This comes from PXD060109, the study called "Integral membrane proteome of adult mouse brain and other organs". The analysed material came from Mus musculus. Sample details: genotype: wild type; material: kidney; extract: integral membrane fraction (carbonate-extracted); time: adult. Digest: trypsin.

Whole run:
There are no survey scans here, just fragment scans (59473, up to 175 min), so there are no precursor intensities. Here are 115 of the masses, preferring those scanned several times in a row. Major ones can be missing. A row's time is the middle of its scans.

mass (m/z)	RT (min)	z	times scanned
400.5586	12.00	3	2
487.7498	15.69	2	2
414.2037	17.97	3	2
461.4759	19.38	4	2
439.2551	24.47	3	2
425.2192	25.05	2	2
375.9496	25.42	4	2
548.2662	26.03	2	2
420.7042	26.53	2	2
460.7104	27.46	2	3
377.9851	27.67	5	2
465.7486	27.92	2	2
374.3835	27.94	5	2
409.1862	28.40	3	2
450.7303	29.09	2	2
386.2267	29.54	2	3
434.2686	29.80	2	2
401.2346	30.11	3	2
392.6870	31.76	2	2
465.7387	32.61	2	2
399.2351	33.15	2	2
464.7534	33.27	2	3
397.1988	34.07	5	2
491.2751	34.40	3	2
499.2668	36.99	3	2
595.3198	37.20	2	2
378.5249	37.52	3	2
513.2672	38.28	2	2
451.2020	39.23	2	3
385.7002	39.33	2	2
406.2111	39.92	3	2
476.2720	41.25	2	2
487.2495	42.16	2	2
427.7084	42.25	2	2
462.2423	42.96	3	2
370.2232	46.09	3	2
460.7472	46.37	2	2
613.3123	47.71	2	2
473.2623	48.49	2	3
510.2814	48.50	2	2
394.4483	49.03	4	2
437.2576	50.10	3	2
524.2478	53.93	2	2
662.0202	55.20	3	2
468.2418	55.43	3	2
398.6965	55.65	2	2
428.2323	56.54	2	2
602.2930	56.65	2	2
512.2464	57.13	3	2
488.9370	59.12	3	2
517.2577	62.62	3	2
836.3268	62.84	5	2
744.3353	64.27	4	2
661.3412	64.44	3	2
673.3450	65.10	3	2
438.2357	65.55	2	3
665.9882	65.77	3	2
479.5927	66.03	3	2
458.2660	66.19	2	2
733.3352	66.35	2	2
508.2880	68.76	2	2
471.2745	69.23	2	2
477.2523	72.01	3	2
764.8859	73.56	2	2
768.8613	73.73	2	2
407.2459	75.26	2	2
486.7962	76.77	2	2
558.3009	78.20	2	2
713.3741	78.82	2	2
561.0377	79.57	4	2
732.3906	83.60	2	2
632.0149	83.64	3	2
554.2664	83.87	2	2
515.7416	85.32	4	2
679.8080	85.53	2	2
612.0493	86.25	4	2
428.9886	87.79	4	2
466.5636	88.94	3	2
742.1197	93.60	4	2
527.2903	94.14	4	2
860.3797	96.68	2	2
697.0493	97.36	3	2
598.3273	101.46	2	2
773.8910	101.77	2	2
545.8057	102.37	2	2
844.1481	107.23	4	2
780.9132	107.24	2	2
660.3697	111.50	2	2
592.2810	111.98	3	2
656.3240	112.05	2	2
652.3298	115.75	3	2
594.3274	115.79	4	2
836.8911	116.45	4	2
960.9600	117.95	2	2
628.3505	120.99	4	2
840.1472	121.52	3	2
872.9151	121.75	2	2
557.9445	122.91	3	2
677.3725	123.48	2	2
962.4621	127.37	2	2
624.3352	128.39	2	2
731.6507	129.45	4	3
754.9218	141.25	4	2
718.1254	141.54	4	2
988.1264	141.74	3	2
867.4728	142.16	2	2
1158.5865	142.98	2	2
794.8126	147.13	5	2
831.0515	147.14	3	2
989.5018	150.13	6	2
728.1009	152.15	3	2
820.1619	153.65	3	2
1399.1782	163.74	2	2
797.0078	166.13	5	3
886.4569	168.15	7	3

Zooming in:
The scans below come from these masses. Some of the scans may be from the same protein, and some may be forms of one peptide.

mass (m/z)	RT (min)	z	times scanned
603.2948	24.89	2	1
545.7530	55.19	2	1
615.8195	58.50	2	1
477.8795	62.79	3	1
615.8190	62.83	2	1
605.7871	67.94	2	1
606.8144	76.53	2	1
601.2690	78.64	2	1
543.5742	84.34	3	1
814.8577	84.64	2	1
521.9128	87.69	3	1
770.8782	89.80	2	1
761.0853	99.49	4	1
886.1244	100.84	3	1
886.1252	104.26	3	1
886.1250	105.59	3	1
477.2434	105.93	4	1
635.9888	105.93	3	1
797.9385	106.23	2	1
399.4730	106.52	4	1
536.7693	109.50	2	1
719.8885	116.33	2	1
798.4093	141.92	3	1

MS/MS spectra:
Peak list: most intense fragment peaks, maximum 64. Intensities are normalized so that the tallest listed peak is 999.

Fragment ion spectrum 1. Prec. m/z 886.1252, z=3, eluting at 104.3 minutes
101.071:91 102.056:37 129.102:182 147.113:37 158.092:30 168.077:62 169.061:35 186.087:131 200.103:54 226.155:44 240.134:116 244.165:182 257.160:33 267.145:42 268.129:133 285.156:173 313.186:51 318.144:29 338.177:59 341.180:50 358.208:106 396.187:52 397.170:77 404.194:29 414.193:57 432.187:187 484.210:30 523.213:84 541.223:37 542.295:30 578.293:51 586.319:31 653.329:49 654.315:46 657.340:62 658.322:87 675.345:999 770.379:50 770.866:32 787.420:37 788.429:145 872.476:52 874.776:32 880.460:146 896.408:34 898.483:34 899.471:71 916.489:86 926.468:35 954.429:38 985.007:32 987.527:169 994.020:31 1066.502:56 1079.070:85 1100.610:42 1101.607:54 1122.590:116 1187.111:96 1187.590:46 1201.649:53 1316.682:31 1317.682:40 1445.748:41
Fragment matches:
ion	m/z
y1 +K	147.113
y2 +P	244.165
y3 +N	358.208
y5 +GY	578.293
y6 +P	675.345
y6^2+	338.177
y7 +I	788.429
y8 +Q	916.489
y9 +A	987.527
y10 +L	1100.610
y11 +T	1201.649
y12 +D	1316.682
y14^2+ +KQ[Deamidated]	787.420
b2 +QG	186.087
b3 +V	285.156
y1-H2O	129.102
y2-H2O	226.155
y3-NH3	341.180
y6-NH3	658.322
y10-NH3^2+	542.295
y18-NH3^2+	985.007
b2-H2O	168.077
b2-NH3	169.061
b3-H2O	267.145
b3-NH3	268.129
b4-H2O	396.187
b4-NH3	397.170
b6-NH3	541.223
b7-H2O	653.329
b7-NH3	654.315
b9-NH3	896.408
a1	101.071
a2	158.092
a3	257.160
int(AQ)	200.103
int(LAQ)	313.186
int(PGY)	318.144
int(PGYN)	432.187
imm. E	102.056
y10 isotope	1101.607
y12 isotope	1317.682
Putative IDs:
#1 QGVESGLQNGLKQ[Deamidated]DTLAQIPGYNPK - 0.70
#2 QGVESGLQN[Deamidated]GLKQDTLAQIPGYNPK - 0.25
The fragments leave the site open.
Source protein: Sodium-coupled monocarboxylate transporter 2 (Slc5a12, Q49B93)

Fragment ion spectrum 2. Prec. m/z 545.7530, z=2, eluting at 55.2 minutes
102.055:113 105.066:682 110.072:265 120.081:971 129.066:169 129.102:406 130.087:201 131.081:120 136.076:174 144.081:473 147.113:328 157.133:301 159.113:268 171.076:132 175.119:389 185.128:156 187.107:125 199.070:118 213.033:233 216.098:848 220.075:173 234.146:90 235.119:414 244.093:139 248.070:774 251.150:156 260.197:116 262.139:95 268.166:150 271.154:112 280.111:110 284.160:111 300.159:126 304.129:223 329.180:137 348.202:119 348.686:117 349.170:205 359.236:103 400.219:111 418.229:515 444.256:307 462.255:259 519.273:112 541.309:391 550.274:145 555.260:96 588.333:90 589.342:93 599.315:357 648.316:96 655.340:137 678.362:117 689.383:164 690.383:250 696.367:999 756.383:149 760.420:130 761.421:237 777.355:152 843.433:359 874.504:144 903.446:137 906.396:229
Fragment matches:
ion	m/z
y1 +K	147.113
y2 +D	262.139
y3 +S	349.170
y4 +L	462.255
y5 +H	599.315
y5^2+	300.159
y6 +P	696.367
y6^2+	348.686
y7 +F	843.433
b2 +SC[Carbamidomethyl]	248.070
y1-H2O	129.102
y1-NH3	130.087
y6-H2O	678.362
a2	220.075
int(PHL)	348.202
imm. H	110.072
imm. F	120.081
Putative IDs:
#1 SC[Carbamidomethyl]FPHLSDK - 0.99
Source protein: Sodium-coupled monocarboxylate transporter 2 (Slc5a12, Q49B93)
Likely also present: TNLATGLPSSK, charge 2, m/z 544.80; its peaks: b2 216.098, y2 234.146, b3 329.180, b4 400.219, y4 418.229, y6 588.333, y7 689.383, y8 760.420

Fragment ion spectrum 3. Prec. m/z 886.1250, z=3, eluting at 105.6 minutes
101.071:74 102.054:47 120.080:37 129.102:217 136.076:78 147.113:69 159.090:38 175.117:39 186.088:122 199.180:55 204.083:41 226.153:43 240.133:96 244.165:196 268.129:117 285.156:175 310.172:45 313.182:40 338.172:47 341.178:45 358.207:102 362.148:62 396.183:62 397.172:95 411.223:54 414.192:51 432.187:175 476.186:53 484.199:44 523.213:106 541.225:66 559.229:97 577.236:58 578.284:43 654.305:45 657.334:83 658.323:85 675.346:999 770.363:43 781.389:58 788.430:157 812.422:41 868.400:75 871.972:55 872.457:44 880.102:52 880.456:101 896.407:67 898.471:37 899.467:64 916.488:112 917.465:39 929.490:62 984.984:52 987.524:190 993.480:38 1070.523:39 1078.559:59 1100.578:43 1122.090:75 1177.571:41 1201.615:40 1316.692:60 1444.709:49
Fragment matches:
ion	m/z
y1 +K	147.113
y2 +P	244.165
y3 +N	358.207
y5 +GY	578.284
y6 +P	675.346
y6^2+	338.172
y7 +I	788.430
y8 +Q	916.488
y9 +A	987.524
y12 +DTL	1316.692
y16^2+	871.972
y17^2+ +N[Deamidated]	929.490
y20^2+ +GLQ	1078.559
y21^2+ +S	1122.090
b2 +QG	186.088
b3 +V	285.156
b4 +E	414.192
y1-H2O	129.102
y2-H2O	226.153
y3-NH3	341.178
y6-NH3	658.323
y8-NH3	899.467
b3-NH3	268.129
b4-H2O	396.183
b4-NH3	397.172
b5-NH3	484.199
b6-NH3	541.225
b7-NH3	654.305
b8-H2O	781.389
b9-H2O	896.407
b15-NH3^2+	770.363
a1	101.071
parent-NH3^3+	880.456
int(PGYN)	432.187
imm. E	102.054
imm. Y	136.076
Putative IDs:
#1 QGVESGLQN[Deamidated]GLKQDTLAQIPGYNPK - 0.95
Source protein: Sodium-coupled monocarboxylate transporter 2 (Slc5a12, Q49B93)

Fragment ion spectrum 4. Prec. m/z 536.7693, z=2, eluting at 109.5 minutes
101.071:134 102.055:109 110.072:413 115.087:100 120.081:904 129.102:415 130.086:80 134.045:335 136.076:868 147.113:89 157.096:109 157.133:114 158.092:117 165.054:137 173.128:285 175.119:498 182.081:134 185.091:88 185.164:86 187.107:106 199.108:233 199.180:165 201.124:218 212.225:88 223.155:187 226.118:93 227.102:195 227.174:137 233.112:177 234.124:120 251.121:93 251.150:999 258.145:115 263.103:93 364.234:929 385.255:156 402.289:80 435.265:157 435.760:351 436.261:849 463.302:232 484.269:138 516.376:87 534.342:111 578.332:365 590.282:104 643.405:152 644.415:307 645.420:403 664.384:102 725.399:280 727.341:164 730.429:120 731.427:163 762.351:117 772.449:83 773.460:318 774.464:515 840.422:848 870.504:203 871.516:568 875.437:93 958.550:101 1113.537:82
Fragment matches:
ion	m/z
y1 +D	134.045
y2 +V	233.112
b2 +LH	251.150
b3 +I	364.234
b4 +V	463.302
b5 +D	578.332
b6 +F	725.399
b7 +D	840.422
a2	223.155
imm. H	110.072
imm. F	120.081
Putative IDs:
#1 LHIVDFDVD - 0.99
Source protein: Sodium-coupled monocarboxylate transporter 2 (Slc5a12, Q49B93)

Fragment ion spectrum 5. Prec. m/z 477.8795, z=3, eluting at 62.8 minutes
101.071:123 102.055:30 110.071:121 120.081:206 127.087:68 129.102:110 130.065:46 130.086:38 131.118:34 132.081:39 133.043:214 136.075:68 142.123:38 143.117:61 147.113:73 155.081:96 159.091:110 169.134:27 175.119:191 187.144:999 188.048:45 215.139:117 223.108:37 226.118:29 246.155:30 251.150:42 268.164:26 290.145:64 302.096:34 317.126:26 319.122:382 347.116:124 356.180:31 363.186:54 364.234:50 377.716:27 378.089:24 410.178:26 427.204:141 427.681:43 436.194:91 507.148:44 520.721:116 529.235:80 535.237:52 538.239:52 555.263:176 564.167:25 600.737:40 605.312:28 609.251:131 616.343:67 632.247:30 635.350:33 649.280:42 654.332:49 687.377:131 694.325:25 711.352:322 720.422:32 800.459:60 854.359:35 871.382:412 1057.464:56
Fragment matches:
ion	m/z
y1 +R	175.119
y2 +D	290.145
y3 +H	427.204
y4 +Q	555.263
y5 +V	654.332
y6 +G	711.352
y6^2+	356.180
y7 +C[Carbamidomethyl]	871.382
y7^2+	436.194
y8 +W	1057.464
y8^2+	529.235
y9^2+ +C[Carbamidomethyl]	609.251
b2 +TL	215.139
y3-NH3	410.178
y4-NH3	538.239
y6-NH3	694.325
y7-NH3	854.359
y7-NH3^2+	427.681
y8-NH3^2+	520.721
y9-NH3^2+	600.737
a2	187.144
int(C[Carbamidomethyl]GV)	317.126
int(C[Carbamidomethyl]W-CO)	319.122
int(C[Carbamidomethyl]W)	347.116
int(C[Carbamidomethyl]WC[Carbamidomethyl])	507.148
int(C[Carbamidomethyl]WC[Carbamidomethyl]G)	564.167
imm. Q	101.071
imm. H	110.071
imm. C(cam)	133.043
imm. W	159.091
Putative IDs:
#1 TLC[Carbamidomethyl]WC[Carbamidomethyl]GVQHDR - 0.99
Source protein: Sodium-coupled monocarboxylate transporter 2 (Slc5a12, Q49B93)

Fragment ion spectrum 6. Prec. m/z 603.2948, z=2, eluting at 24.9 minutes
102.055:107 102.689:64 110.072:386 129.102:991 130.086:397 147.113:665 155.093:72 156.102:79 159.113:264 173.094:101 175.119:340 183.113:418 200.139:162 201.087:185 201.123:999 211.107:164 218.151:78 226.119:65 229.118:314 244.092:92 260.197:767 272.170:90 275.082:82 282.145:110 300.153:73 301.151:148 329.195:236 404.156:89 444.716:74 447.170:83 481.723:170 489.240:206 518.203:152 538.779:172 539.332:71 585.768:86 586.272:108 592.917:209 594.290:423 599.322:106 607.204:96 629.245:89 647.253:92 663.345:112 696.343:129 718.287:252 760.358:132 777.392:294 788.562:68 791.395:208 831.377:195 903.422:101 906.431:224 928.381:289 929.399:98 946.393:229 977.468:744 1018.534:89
Fragment matches:
ion	m/z
y1 +K	147.113
y2 +I	260.197
y5 +C[Carbamidomethyl]KD	663.345
y6 +N	777.392
y7 +E	906.431
y8 +A	977.468
y8^2+	489.240
y9^2+ +V	538.779
b2 +EV	229.118
b3 +A	300.153
b7	831.377
b8 +D	946.393
y1-H2O	129.102
y1-NH3	130.086
y6-NH3	760.358
y7-H2O^2+	444.716
b2-H2O	211.107
b3-H2O	282.145
b8-H2O	928.381
a1	102.055
a2	201.123
parent-H2O^2+	594.290
int(AE-CO)	173.094
int(AE)	201.087
int(EN)	244.092
int(NC[Carbamidomethyl])	275.082
int(C[Carbamidomethyl]KD)	404.156
int(NC[Carbamidomethyl]KD)	518.203
Putative IDs:
#1 EVAENC[Carbamidomethyl]KDIK - 0.99
Source protein: Isocitrate dehydrogenase [NAD] subunit alpha, mitochondrial (Idh3a, Q9D6R2)

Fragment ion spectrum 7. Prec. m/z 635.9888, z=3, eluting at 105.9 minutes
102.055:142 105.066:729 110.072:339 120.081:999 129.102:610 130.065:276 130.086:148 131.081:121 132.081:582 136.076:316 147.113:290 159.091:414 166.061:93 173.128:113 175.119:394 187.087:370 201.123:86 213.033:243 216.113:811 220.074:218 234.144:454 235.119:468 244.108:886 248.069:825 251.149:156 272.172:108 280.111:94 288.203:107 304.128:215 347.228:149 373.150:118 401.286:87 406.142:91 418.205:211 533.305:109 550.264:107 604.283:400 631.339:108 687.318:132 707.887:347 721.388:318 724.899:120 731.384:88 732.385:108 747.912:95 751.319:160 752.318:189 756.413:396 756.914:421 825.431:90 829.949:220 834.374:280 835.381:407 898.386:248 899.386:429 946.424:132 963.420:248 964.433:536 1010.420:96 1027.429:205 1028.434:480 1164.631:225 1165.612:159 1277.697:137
Compared with scan 2, this peptide measures about 815.45 Da heavier. The peaks in common include that scan's b2 and y1. Shifted by that mass, divided by the ion's charge: scan 2's y3 to 1164.631 (y10 here), y4 to 1277.697 (y11 here), y5^2+ to 707.887 (y12^2+ here), y6^2+ to 756.413 (y13^2+ here).
Fragment matches:
ion	m/z
y1 +K	147.113
y2 +S	234.144
y3 +I	347.228
y4 +W	533.305
y6 +ST	721.388
y10	1164.631
y11 +L	1277.697
y12^2+ +H	707.887
y13^2+ +P	756.413
y14^2+ +F	829.949
b2 +SC[Carbamidomethyl]	248.069
b12^2+	687.318
y1-H2O	129.102
y1-NH3	130.086
a2	220.074
int(PHLSD)	550.264
imm. H	110.072
imm. F	120.081
imm. W	159.091
y13^2+ isotope	756.914
Putative IDs:
#1 SC[Carbamidomethyl]FPHLSDKLSTWISK - 0.99
Source protein: Sodium-coupled monocarboxylate transporter 2 (Slc5a12, Q49B93)
Likely also present: GWEFM[Oxidation]WNER, charge 2, m/z 635.77; its peaks: y1 175.119, b2 244.108, b3 373.150, y3 418.205, y4 604.283, y5 751.319, y6 898.386, y7 1027.429

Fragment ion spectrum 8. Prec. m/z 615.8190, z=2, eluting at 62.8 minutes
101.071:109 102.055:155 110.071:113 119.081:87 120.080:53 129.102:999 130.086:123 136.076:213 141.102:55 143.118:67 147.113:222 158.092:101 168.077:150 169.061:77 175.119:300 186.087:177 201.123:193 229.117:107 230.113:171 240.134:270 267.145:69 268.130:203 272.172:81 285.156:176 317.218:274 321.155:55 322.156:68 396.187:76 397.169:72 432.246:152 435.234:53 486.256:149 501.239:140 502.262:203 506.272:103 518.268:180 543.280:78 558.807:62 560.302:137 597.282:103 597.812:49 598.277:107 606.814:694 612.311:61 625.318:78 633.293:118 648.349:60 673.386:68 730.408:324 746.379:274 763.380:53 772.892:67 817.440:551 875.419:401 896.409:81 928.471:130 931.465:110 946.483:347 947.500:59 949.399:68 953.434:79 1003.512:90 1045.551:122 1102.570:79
Relative to scan 3, the neutral mass is about 1425.73 Da lighter. The peaks in common include that scan's b2, b3 and y1.
Fragment matches:
ion	m/z
y1 +K	147.113
y3 +GL	317.218
y4 +N[Deamidated]	432.246
y5 +Q	560.302
y6 +L	673.386
y7 +G	730.408
y8 +S	817.440
y9 +E	946.483
y10 +V	1045.551
y11 +G	1102.570
b2 +QG	186.087
b3 +V	285.156
y1-H2O	129.102
y1-NH3	130.086
y5-NH3	543.280
y9-H2O	928.471
b2-H2O	168.077
b2-NH3	169.061
b3-H2O	267.145
b3-NH3	268.130
b4-H2O	396.187
b4-NH3	397.169
b9-H2O	896.409
b10-H2O	953.434
a1	101.071
a2	158.092
parent-H2O^2+	606.814
int(VE-CO)	201.123
int(VE)	229.117
imm. E	102.055
Putative IDs:
#1 QGVESGLQN[Deamidated]GLK - 0.99
Source protein: Sodium-coupled monocarboxylate transporter 2 (Slc5a12, Q49B93)

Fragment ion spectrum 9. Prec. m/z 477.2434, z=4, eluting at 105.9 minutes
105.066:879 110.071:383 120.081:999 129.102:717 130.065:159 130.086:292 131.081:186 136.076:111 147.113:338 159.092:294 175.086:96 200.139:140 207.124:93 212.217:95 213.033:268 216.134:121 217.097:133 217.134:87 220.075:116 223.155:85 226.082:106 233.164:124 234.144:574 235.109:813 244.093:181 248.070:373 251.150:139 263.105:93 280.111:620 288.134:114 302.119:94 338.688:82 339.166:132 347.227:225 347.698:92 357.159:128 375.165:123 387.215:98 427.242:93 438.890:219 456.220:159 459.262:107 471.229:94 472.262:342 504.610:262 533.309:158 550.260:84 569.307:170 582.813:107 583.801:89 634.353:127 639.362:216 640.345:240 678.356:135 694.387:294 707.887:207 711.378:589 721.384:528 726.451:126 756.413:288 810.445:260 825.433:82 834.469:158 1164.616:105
The same neutral mass as scan 7, at another charge and at about the same time. The peaks in common include scan 7's y1, y2, y3, y4, y6, y10, y12^2+ and y13^2+.
Fragment matches:
ion	m/z
y1 +K	147.113
y2 +S	234.144
y3 +I	347.227
y4 +W	533.309
y5 +T	634.353
y6 +S	721.384
y7 +L	834.469
y10 +SDK	1164.616
y10^2+	582.813
y11^2+ +L	639.362
y12^2+ +H	707.887
y12^3+	472.262
y13^2+ +P	756.413
y13^3+	504.610
b2 +SC[Carbamidomethyl]	248.070
y1-H2O	129.102
y1-NH3	130.086
y2-H2O	216.134
a2	220.075
int(HL-CO)	223.155
int(HL)	251.150
int(TW)	288.134
int(STW)	375.165
int(PHLSD)	550.260
int(PHLSDK)	678.356
imm. H	110.071
imm. F	120.081
imm. W	159.092
Putative IDs:
#1 SC[Carbamidomethyl]FPHLSDKLSTWISK - 0.99
Source protein: Sodium-coupled monocarboxylate transporter 2 (Slc5a12, Q49B93)

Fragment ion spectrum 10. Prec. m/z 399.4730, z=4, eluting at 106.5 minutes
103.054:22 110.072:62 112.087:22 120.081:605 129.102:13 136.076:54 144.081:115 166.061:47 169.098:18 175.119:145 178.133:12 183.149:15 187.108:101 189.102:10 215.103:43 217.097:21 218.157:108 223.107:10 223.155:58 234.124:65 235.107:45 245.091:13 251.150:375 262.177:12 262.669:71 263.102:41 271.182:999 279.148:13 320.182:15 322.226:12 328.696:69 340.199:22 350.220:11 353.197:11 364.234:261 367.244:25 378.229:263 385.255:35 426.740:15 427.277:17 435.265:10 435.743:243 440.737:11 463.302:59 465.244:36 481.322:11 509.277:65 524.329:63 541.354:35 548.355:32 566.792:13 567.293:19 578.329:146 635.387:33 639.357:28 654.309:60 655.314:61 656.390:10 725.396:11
Compared with scan 4, this peptide measures about 522.34 Da heavier. Shared peaks include that scan's b2, b3, b4, b5 and b6. Shifted by that mass: that scan's y1 to 656.390 (y5 here).
Fragment matches:
ion	m/z
y1 +R	175.119
y4 +PLR	541.354
y4^2+	271.182
y5 +D	656.390
y5^2+	328.696
y6^2+ +V	378.229
y7^2+ +D	435.743
y8^2+ +F	509.277
y9^2+ +D	566.792
b2 +LH	251.150
b3 +I	364.234
b4 +V	463.302
b5 +D	578.329
b6 +F	725.396
y3-NH3	427.277
y4-NH3	524.329
y4-NH3^2+	262.669
y5-NH3	639.357
y5-NH3^2+	320.182
y7-H2O^2+	426.740
a2	223.155
int(VD-CO)	187.108
int(VD)	215.103
int(DF-CO)	235.107
int(DF)	263.102
int(HIV)	350.220
int(PLR)	367.244
int(HIVD)	465.244
imm. H	110.072
imm. R-NH3	112.087
imm. F	120.081
y9^2+ isotope	567.293
Putative IDs:
#1 LHIVDFDVDPLRR - 0.99
Source protein: Sodium-coupled monocarboxylate transporter 2 (Slc5a12, Q49B93)

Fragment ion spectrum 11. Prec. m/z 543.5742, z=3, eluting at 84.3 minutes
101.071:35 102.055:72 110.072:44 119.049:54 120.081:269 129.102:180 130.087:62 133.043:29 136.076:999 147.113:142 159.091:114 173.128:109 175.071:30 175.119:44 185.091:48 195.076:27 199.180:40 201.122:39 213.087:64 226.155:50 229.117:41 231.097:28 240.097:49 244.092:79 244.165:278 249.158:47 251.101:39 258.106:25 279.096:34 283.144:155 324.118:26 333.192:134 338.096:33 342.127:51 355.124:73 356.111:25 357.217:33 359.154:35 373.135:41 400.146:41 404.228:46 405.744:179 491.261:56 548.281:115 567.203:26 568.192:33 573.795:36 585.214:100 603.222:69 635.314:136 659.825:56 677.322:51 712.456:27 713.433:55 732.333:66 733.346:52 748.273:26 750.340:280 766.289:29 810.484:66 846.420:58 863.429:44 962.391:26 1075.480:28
Fragment matches:
ion	m/z
y1 +K	147.113
y2 +W	333.192
y3 +A	404.228
y4 +S	491.261
y5 +G	548.281
y6 +S	635.314
y7 +D	750.340
y8 +L	863.429
b2 +ET	231.097
b5 +EQD	603.222
b6 +Y	766.289
y1-H2O	129.102
y1-NH3	130.087
y7-H2O	732.333
b2-H2O	213.087
b3-H2O	342.127
b5-H2O	585.214
b6-H2O	748.273
a1	102.055
int(LD-CO)	201.122
int(LD)	229.117
int(EQ-H2O)	240.097
int(QD)	244.092
int(DY-CO)	251.101
int(EQ)	258.106
int(DY)	279.096
int(EQD-H2O)	355.124
int(TEQ)	359.154
int(EQD)	373.135
imm. Q	101.071
imm. Y	136.076
imm. W	159.091
Putative IDs:
#1 ETEQDYLDSGSAWK - 0.99
Source protein: Sodium-coupled monocarboxylate transporter 2 (Slc5a12, Q49B93)

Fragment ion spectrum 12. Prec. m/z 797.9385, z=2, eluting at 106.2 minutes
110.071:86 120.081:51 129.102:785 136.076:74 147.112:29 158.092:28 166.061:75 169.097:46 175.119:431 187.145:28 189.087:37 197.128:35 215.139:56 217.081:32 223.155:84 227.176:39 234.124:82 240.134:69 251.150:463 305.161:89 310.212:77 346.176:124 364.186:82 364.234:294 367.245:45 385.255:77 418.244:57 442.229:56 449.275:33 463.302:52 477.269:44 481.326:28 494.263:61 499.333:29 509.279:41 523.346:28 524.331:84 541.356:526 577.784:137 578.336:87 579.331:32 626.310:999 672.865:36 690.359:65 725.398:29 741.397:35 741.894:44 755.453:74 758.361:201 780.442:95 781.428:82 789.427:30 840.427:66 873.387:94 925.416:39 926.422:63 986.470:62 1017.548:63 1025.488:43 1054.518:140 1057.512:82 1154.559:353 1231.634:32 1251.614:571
The same neutral mass as scan 10, in a different charge state and at about the same time. The peaks in common include that scan's b2, b3, b4, b6, y1, y4 and y8^2+.
Fragment matches:
ion	m/z
y1 +R	175.119
y4 +PLR	541.356
y6 +VD	755.453
y8 +FD	1017.548
y8^2+	509.279
y10 +VD	1231.634
y11^2+ +I	672.865
y12^2+ +H	741.397
b2 +LH	251.150
b3 +I	364.234
b4 +V	463.302
b6 +DF	725.398
b7 +D	840.427
b9 +VD	1054.518
y1-NH3	158.092
y4-H2O	523.346
y4-NH3	524.331
a2	223.155
parent-NH3^2+	789.427
int(PLR)	367.245
imm. H	110.071
imm. F	120.081
y12^2+ isotope	741.894
Putative IDs:
#1 LHIVDFDVDPLRR - 0.99
Source protein: Sodium-coupled monocarboxylate transporter 2 (Slc5a12, Q49B93)

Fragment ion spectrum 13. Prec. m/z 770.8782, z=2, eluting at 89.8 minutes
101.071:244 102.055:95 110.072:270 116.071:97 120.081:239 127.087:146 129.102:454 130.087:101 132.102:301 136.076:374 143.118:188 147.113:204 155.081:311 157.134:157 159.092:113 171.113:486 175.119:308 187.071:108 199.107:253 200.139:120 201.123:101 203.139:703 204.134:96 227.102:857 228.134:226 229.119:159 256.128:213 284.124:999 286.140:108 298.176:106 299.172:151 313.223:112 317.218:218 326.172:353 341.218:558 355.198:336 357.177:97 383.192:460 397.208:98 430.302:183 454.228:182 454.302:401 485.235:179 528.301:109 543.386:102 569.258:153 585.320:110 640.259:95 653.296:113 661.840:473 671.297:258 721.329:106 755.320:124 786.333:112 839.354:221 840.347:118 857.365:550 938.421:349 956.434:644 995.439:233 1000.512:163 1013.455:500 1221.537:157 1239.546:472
Fragment matches:
ion	m/z
y1 +L	132.102
y2 +A	203.139
y5 +PEV	528.301
y6 +G	585.320
b2 +VA	171.113
b3 +Q	299.172
b5 +GQ[Deamidated]	485.235
b7 +GE	671.297
b9 +GE	857.365
b10 +V	956.434
b11 +G	1013.455
b13 +PE	1239.546
b7-H2O	653.296
b9-H2O	839.354
b9-NH3	840.347
b10-H2O	938.421
b11-H2O	995.439
b13-H2O	1221.537
a2	143.118
int(GPE)	284.124
int(GEV)	286.140
int(PEV)	326.172
int(EVGP)	383.192
int(PEVA)	397.208
imm. Q	101.071
imm. E	102.055
Putative IDs:
#1 VAQGQ[Deamidated]GEGEVGPEVAL - 0.60
#2 VAQ[Deamidated]GQGEGEVGPEVAL - 0.35
The fragments leave the site open.
Source protein: NADH dehydrogenase [ubiquinone] 1 beta subcomplex subunit 7 (Ndufb7, Q9CR61)

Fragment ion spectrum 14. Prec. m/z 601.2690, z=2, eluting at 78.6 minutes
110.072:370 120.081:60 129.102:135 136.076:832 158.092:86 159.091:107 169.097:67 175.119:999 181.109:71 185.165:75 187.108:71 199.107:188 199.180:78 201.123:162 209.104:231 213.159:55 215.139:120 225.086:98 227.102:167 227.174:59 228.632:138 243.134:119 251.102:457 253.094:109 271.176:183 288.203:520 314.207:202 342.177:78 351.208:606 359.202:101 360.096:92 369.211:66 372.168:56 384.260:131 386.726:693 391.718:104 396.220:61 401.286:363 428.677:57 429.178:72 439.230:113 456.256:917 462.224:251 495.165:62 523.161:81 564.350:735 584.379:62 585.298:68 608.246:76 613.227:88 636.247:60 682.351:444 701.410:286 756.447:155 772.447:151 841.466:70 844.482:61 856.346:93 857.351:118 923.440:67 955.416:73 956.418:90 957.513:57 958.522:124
Fragment matches:
ion	m/z
y1 +R	175.119
y2 +I	288.203
y3 +L	401.286
y4 +Y	564.350
y5 +H	701.410
y5^2+	351.208
y6 +A	772.447
y6^2+	386.726
y7 +C[Trioxidation]	923.440
y7^2+	462.224
y1-NH3	158.092
y2-NH3	271.176
y3-NH3	384.260
a2	251.102
int(AH-CO)	181.109
int(LI-CO)	199.180
int(AH)	209.104
int(LI)	227.174
int(C[Trioxidation]AH)	360.096
int(AHY)	372.168
int(YC[Trioxidation]AH)	523.161
imm. H	110.072
imm. Y	136.076
Putative IDs:
#1 DYC[Trioxidation]AHYLIR - 0.90
Source protein: NADH dehydrogenase [ubiquinone] 1 beta subcomplex subunit 7 (Ndufb7, Q9CR61)

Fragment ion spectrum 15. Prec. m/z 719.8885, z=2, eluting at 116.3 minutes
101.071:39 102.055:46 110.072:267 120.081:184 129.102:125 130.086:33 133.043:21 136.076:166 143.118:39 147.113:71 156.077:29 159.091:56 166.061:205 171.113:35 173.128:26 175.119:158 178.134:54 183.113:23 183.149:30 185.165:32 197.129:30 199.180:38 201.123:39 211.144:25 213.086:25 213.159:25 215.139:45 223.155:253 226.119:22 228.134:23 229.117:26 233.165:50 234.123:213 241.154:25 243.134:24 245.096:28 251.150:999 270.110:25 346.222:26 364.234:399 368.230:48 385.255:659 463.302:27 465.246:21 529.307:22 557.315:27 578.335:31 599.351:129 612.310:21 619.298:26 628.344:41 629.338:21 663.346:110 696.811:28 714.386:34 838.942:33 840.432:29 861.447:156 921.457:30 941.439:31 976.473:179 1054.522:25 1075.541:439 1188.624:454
Compared with scan 12, this peptide measures about 156.10 Da lighter. Recurring here: that scan's b2, b3, b4, b7, b9 and y1. Shifted by that mass, divided by the ion's charge: scan 12's y4 to 385.255 (y3 here), y6 to 599.351 (y5 here), y8 to 861.447 (y7 here), y10 to 1075.541 (y9 here), y12^2+ to 663.346 (y11^2+ here).
Fragment matches:
ion	m/z
y1 +R	175.119
y3 +PL	385.255
y5 +VD	599.351
y7 +FD	861.447
y8 +D	976.473
y9 +V	1075.541
y10 +I	1188.624
y11^2+ +H	663.346
b2 +LH	251.150
b3 +I	364.234
b4 +V	463.302
b5 +D	578.335
b7 +FD	840.432
b9 +VD	1054.522
y3-NH3	368.230
b3-H2O	346.222
a2	223.155
int(PL-CO)	183.149
int(IV-CO)	185.165
int(PL)	211.144
int(DP)	213.086
int(IV)	213.159
int(HIVD)	465.246
imm. H	110.072
imm. F	120.081
Putative IDs:
#1 LHIVDFDVDPLR - 0.99
Source protein: Sodium-coupled monocarboxylate transporter 2 (Slc5a12, Q49B93)

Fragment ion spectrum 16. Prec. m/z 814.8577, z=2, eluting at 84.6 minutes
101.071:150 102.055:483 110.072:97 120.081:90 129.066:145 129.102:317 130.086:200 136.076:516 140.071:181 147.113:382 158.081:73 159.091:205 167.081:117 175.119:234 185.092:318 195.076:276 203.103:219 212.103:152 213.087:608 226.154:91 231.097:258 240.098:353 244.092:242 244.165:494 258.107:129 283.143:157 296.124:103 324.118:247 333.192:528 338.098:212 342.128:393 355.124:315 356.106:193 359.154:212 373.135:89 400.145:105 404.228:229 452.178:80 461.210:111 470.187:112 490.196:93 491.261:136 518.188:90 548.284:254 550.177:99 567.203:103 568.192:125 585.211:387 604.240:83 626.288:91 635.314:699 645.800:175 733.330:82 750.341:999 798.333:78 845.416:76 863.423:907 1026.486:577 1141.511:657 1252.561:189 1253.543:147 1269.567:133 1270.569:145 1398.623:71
The same neutral mass as scan 11, at another charge and at about the same time. Shared peaks include scan 11's y1, y2, y3, y4, y5, y6, y7 and y8.
Fragment matches:
ion	m/z
y1 +K	147.113
y2 +W	333.192
y3 +A	404.228
y4 +S	491.261
y5 +G	548.284
y6 +S	635.314
y7 +D	750.341
y8 +L	863.423
y9 +Y	1026.486
y10 +D	1141.511
y11 +Q	1269.567
y12 +E	1398.623
b2 +ET	231.097
y1-H2O	129.102
y1-NH3	130.086
y8-H2O	845.416
y11-H2O^2+	626.288
b2-H2O	213.087
b3-H2O	342.128
b4-H2O	470.187
b5-H2O	585.211
a1	102.055
a2	203.103
int(EQ-H2O)	240.098
int(QD)	244.092
int(EQ)	258.107
int(EQD-H2O)	355.124
int(TEQ)	359.154
int(EQD)	373.135
imm. Q	101.071
imm. Y	136.076
imm. W	159.091
y11 isotope	1270.569
Putative IDs:
#1 ETEQDYLDSGSAWK - 0.99
Source protein: Sodium-coupled monocarboxylate transporter 2 (Slc5a12, Q49B93)

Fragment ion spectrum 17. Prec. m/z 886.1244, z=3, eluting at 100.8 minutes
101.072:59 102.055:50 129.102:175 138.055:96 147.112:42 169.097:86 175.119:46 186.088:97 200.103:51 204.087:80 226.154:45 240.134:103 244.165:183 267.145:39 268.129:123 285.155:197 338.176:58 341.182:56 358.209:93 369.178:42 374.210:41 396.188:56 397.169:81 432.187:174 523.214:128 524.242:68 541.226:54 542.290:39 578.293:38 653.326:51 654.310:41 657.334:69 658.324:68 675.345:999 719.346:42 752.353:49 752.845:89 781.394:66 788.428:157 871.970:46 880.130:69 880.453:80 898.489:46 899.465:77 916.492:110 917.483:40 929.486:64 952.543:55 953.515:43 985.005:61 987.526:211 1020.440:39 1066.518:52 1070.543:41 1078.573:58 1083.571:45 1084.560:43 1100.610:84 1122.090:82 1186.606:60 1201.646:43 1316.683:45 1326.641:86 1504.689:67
Same precursor as scan 3, but 5 min earlier. Recurring here: scan 3's y7, y8, y9, y12, y16^2+, y17^2+, y20^2+ and y21^2+.
Fragment matches:
ion	m/z
y1 +K	147.112
y2 +P	244.165
y3 +N	358.209
y5 +GY	578.293
y6 +P	675.345
y6^2+	338.176
y7 +I	788.428
y8 +Q	916.492
y9 +A	987.526
y10 +L	1100.610
y11 +T	1201.646
y12 +D	1316.683
y16^2+	871.970
y17^2+ +N[Deamidated]	929.486
y20^2+ +GLQ	1078.573
y21^2+ +S	1122.090
y22^2+ +E	1186.606
b2 +QG	186.088
b3 +V	285.155
y1-H2O	129.102
y2-H2O	226.154
y3-NH3	341.182
y6-NH3	658.324
y8-NH3	899.465
y10-NH3	1083.571
y10-NH3^2+	542.290
y18-NH3^2+	985.005
b3-H2O	267.145
b3-NH3	268.129
b4-H2O	396.188
b4-NH3	397.169
b6-NH3	541.226
b7-H2O	653.326
b7-NH3	654.310
b11-H2O	1066.518
b14-H2O^2+	719.346
a1	101.072
parent-NH3^3+	880.453
int(AQ)	200.103
int(PGYN)	432.187
imm. E	102.055
Putative IDs:
#1 QGVESGLQN[Deamidated]GLKQDTLAQIPGYNPK - 0.95
Source protein: Sodium-coupled monocarboxylate transporter 2 (Slc5a12, Q49B93)

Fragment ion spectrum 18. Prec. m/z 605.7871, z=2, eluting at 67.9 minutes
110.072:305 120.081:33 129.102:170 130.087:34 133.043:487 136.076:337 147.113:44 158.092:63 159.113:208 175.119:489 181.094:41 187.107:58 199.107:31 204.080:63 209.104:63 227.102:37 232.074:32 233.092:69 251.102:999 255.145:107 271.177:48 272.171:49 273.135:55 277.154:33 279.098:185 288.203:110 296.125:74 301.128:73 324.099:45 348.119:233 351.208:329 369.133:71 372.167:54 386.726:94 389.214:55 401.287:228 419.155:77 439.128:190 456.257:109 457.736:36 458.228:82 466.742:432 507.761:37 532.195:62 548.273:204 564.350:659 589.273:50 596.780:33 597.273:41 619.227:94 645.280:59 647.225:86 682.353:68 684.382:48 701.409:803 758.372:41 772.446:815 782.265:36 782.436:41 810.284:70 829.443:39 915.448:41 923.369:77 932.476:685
Against scan 14, this peptide measures about 9.04 Da heavier. Shared peaks include scan 14's y1, y2, y3, y4, y5, y5^2+, y6 and y6^2+. Moved by the same mass, divided by the ion's charge: that scan's y7 to 932.476, y7^2+ to 466.742.
Fragment matches:
ion	m/z
y1 +R	175.119
y2 +I	288.203
y3 +L	401.287
y4 +Y	564.350
y5 +H	701.409
y5^2+	351.208
y6 +A	772.446
y6^2+	386.726
y7 +C[Carbamidomethyl]	932.476
y7^2+	466.742
y8^2+ +Y	548.273
b2 +DY	279.098
b3 +C[Carbamidomethyl]	439.128
b5 +AH	647.225
b6 +Y	810.284
b7 +L	923.369
y1-NH3	158.092
y2-NH3	271.177
y5-NH3	684.382
y7-NH3	915.448
y7-NH3^2+	458.228
a2	251.102
a5	619.227
parent-H2O^2+	596.780
parent-NH3^2+	597.273
int(C[Carbamidomethyl]A-CO)	204.080
int(AH)	209.104
int(C[Carbamidomethyl]A)	232.074
int(HY-CO)	273.135
int(YL)	277.154
int(HY)	301.128
int(YC[Carbamidomethyl])	324.099
int(C[Carbamidomethyl]AH)	369.133
int(AHY)	372.167
int(YC[Carbamidomethyl]AH)	532.195
imm. H	110.072
imm. C(cam)	133.043
imm. Y	136.076
Putative IDs:
#1 DYC[Carbamidomethyl]AHYLIR - 0.99
Source protein: NADH dehydrogenase [ubiquinone] 1 beta subcomplex subunit 7 (Ndufb7, Q9CR61)

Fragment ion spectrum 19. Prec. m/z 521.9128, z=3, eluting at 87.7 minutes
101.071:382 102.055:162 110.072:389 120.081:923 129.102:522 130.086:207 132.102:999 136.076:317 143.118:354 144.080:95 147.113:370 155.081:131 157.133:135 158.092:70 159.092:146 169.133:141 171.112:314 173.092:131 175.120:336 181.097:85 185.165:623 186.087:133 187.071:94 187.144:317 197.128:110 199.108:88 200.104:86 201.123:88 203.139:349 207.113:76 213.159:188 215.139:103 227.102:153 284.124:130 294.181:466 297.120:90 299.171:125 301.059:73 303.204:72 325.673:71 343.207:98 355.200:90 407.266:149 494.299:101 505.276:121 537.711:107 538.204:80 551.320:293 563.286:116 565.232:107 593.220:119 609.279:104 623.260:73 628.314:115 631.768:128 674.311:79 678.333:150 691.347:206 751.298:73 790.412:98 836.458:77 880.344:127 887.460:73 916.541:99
Fragment matches:
ion	m/z
y1 +L	132.102
y2 +A	203.139
b2 +VA	171.112
b3 +Q	299.171
b8	751.298
b9 +E	880.344
a2	143.118
imm. Q	101.071
imm. E	102.055
Putative IDs:
#1 VAQGQGEGEVGPEVAL with an aluminium ion in place of three protons (+23.958 Da) (unlocalised) - 0.40
Source protein: NADH dehydrogenase [ubiquinone] 1 beta subcomplex subunit 7 (Ndufb7, Q9CR61), if the peptide is right

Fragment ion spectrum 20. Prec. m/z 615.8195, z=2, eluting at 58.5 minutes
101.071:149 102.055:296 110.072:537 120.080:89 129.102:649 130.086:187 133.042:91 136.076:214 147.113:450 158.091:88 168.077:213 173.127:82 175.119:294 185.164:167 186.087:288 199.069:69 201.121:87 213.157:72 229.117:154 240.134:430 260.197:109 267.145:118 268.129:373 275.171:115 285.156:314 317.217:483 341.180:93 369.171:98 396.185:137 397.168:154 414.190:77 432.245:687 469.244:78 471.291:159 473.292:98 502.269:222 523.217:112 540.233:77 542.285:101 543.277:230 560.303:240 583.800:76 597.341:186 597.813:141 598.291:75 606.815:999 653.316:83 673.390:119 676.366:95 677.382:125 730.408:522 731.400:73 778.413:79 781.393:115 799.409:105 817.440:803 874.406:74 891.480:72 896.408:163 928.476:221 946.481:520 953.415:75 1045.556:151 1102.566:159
The same precursor as scan 8, but 4 min earlier. Shared peaks include scan 8's y4, y5, y6, y7, y8, y9, y10 and y11.
Fragment matches:
ion	m/z
y1 +K	147.113
y2 +L	260.197
y3 +G	317.217
y4 +N[Deamidated]	432.245
y5 +Q	560.303
y6 +L	673.390
y7 +G	730.408
y8 +S	817.440
y9 +E	946.481
y10 +V	1045.556
y11 +G	1102.566
b2 +QG	186.087
b3 +V	285.156
y1-H2O	129.102
y1-NH3	130.086
y5-NH3	543.277
y9-H2O	928.476
b2-H2O	168.077
b3-H2O	267.145
b3-NH3	268.129
b4-H2O	396.185
b4-NH3	397.168
b9-H2O	896.408
a1	101.071
a2	158.091
parent-H2O^2+	606.815
int(VE)	229.117
imm. E	102.055
Putative IDs:
#1 QGVESGLQN[Deamidated]GLK - 0.99
Source protein: Sodium-coupled monocarboxylate transporter 2 (Slc5a12, Q49B93)

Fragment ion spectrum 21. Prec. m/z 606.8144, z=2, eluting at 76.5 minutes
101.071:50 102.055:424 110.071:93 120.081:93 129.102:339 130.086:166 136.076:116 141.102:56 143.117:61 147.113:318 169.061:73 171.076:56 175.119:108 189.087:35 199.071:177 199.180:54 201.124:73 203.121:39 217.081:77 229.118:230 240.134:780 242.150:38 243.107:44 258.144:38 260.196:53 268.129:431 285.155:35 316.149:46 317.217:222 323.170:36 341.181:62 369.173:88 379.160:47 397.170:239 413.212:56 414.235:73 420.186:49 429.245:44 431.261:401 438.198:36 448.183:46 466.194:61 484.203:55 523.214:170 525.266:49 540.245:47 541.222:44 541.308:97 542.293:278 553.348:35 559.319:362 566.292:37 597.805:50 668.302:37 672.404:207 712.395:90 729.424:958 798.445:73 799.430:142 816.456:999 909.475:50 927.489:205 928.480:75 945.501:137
Against scan 20, this peptide measures about 18.01 Da lighter. Recurring here: scan 20's y1, y2 and y3.
Fragment matches:
ion	m/z
y1 +K	147.113
y2 +L	260.196
y3 +G	317.217
y4 +N	431.261
y5 +Q	559.319
y6 +L	672.404
y7 +G	729.424
y8 +S	816.456
y9 +E	945.501
b2 +[Gln->pyro-Glu]-QG	169.061
b3 +V	268.129
b4 +E	397.170
b5 +S	484.203
b6 +G	541.222
y1-H2O	129.102
y1-NH3	130.086
y4-NH3	414.235
y5-NH3	542.293
y7-NH3	712.395
y8-H2O	798.445
y8-NH3	799.430
y9-H2O	927.489
y9-NH3	928.480
b4-H2O	379.160
b5-H2O	466.194
b6-H2O	523.214
a3	240.134
parent-H2O^2+	597.805
int(ES-CO)	189.087
int(ES-H2O)	199.071
int(VE-CO)	201.124
int(ES)	217.081
int(VE)	229.118
int(LQ)	242.150
int(QN)	243.107
int(SGL)	258.144
int(NGL)	285.155
int(VES)	316.149
int(GLQN)	413.212
imm. Q	101.071
imm. E	102.055
Putative IDs:
#1 [Gln->pyro-Glu]-QGVESGLQNGLK - 0.99
Source protein: Sodium-coupled monocarboxylate transporter 2 (Slc5a12, Q49B93)

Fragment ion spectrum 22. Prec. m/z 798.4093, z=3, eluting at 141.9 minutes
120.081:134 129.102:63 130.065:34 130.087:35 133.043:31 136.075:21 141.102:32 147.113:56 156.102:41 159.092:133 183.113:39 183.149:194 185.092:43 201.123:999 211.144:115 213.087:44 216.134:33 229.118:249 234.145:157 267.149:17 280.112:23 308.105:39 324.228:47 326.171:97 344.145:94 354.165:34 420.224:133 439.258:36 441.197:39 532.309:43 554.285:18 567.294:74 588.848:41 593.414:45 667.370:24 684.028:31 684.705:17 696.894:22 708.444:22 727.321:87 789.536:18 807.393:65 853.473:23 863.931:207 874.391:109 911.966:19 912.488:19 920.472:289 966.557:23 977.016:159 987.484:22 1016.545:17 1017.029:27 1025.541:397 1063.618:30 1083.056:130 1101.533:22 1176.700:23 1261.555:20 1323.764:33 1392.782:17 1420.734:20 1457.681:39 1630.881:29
Fragment matches:
ion	m/z
y1 +K	147.113
y2 +S	234.145
y3 +W	420.224
y4 +F	567.294
y5 +C[Carbamidomethyl]	727.321
y6 +F	874.391
y7 +L	987.484
y9 +C[Carbamidomethyl]N	1261.555
y11 +PV	1457.681
y12^2+ +R	807.393
y13^2+ +I	863.931
y14^2+ +L	920.472
y15^2+ +L	977.016
y16^2+ +P	1025.541
y16^3+	684.028
y17^2+ +D	1083.056
b2 +DI	229.118
b3 +D	344.145
b4 +P	441.197
b5 +L	554.285
b6 +L	667.370
y1-H2O	129.102
y1-NH3	130.087
y2-H2O	216.134
y14-NH3^2+	911.966
y16-H2O^2+	1016.545
y16-NH3^2+	1017.029
a2	201.123
int(PL-CO)	183.149
int(DP-CO)	185.092
int(PL)	211.144
int(DP)	213.087
int(FC[Carbamidomethyl]-CO)	280.112
int(FC[Carbamidomethyl])	308.105
int(PLL)	324.228
int(IDP)	326.171
int(IDPL)	439.258
int(PLLIR)	593.414
imm. F	120.081
imm. C(cam)	133.043
imm. W	159.092
Putative IDs:
#1 DIDPLLIRPVC[Carbamidomethyl]NLFC[Carbamidomethyl]FWSK - 0.99
Source protein: Sodium-coupled monocarboxylate transporter 2 (Slc5a12, Q49B93)

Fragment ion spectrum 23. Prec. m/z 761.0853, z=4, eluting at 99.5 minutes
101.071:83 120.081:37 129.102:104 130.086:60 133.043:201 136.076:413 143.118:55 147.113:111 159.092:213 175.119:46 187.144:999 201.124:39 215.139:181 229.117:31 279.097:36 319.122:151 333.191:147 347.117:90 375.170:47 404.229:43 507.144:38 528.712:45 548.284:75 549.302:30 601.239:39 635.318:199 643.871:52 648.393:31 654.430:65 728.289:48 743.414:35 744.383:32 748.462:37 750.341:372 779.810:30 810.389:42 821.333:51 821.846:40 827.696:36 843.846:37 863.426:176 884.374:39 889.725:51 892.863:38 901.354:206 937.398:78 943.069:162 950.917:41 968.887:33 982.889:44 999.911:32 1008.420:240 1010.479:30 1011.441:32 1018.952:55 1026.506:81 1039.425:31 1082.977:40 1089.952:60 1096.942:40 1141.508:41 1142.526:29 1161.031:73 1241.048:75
Against scan 16, this peptide measures about 1412.61 Da heavier. The peaks in common include that scan's y1, y2, y3, y5, y6, y7, y8 and y10.
Fragment matches:
ion	m/z
y1 +K	147.113
y2 +W	333.191
y3 +A	404.229
y5 +GS	548.284
y6 +S	635.318
y7 +D	750.341
y8 +L	863.426
y10 +DY	1141.508
y17^2+	1018.952
y18^2+ +Q	1082.977
y20^2+ +GV	1161.031
y21^2+ +C[Carbamidomethyl]	1241.048
y21^3+	827.696
y22^3+ +W	889.725
y23^3+ +C[Carbamidomethyl]	943.069
b2 +TL	215.139
b3 +C[Carbamidomethyl]	375.170
b15^2+	950.917
b16^2+ +D	1008.420
b17^2+ +Y	1089.952
y1-H2O	129.102
y1-NH3	130.086
b16-NH3^2+	999.911
a2	187.144
int(LD-CO)	201.124
int(LD)	229.117
int(DY)	279.097
int(C[Carbamidomethyl]W-CO)	319.122
int(C[Carbamidomethyl]W)	347.117
int(C[Carbamidomethyl]WC[Carbamidomethyl])	507.144
imm. Q	101.071
imm. C(cam)	133.043
imm. Y	136.076
imm. W	159.092
Putative IDs:
#1 TLC[Carbamidomethyl]WC[Carbamidomethyl]GVQHDRETEQDYLDSGSAWK - 0.99
Source protein: Sodium-coupled monocarboxylate transporter 2 (Slc5a12, Q49B93)

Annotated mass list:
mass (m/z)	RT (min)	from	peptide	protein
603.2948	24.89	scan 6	EVAENC[Carbamidomethyl]KDIK	Idh3a
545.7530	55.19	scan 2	SC[Carbamidomethyl]FPHLSDK	Slc5a12
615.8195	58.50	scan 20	QGVESGLQN[Deamidated]GLK	Slc5a12
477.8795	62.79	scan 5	TLC[Carbamidomethyl]WC[Carbamidomethyl]GVQHDR	Slc5a12
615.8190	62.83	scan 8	QGVESGLQN[Deamidated]GLK	Slc5a12
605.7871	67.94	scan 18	DYC[Carbamidomethyl]AHYLIR	Ndufb7
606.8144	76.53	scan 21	[Gln->pyro-Glu]-QGVESGLQNGLK	Slc5a12
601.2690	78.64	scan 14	DYC[Trioxidation]AHYLIR	Ndufb7
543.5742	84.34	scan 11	ETEQDYLDSGSAWK	Slc5a12
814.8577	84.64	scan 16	ETEQDYLDSGSAWK	Slc5a12
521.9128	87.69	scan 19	VAQGQGEGEVGPEVAL with an aluminium ion in place of three protons (+23.958 Da) (unlocalised) (only a guess)	Ndufb7, if the peptide is right
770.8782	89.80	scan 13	VAQGQ[Deamidated]GEGEVGPEVAL (site uncertain)	Ndufb7
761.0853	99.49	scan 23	TLC[Carbamidomethyl]WC[Carbamidomethyl]GVQHDRETEQDYLDSGSAWK	Slc5a12
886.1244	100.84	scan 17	QGVESGLQN[Deamidated]GLKQDTLAQIPGYNPK	Slc5a12
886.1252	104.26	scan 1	QGVESGLQNGLKQ[Deamidated]DTLAQIPGYNPK (site uncertain)	Slc5a12
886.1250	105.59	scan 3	QGVESGLQN[Deamidated]GLKQDTLAQIPGYNPK	Slc5a12
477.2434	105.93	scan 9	SC[Carbamidomethyl]FPHLSDKLSTWISK	Slc5a12
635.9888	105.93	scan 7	SC[Carbamidomethyl]FPHLSDKLSTWISK	Slc5a12
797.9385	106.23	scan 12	LHIVDFDVDPLRR	Slc5a12
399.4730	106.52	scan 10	LHIVDFDVDPLRR	Slc5a12
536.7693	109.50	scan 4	LHIVDFDVD	Slc5a12
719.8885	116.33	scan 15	LHIVDFDVDPLR	Slc5a12
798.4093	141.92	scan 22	DIDPLLIRPVC[Carbamidomethyl]NLFC[Carbamidomethyl]FWSK	Slc5a12

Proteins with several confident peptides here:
- Scans 1, 2, 3, 4, 5, 7, 8, 9, 10, 11, 12, 15, 16, 17, 20, 21, 22 and 23: 11 peptides of Sodium-coupled monocarboxylate transporter 2 (Slc5a12, Q49B93). These scans cover residues 223-235, 367-382, 533-551 and 555-604 of its 619 residues.
- Scans 13, 14 and 18: 2 peptides of NADH dehydrogenase [ubiquinone] 1 beta subcomplex subunit 7 (Ndufb7, Q9CR61). These scans cover residues 57-65 and 122-137 of its 137 residues. Scan 19 may belong here too.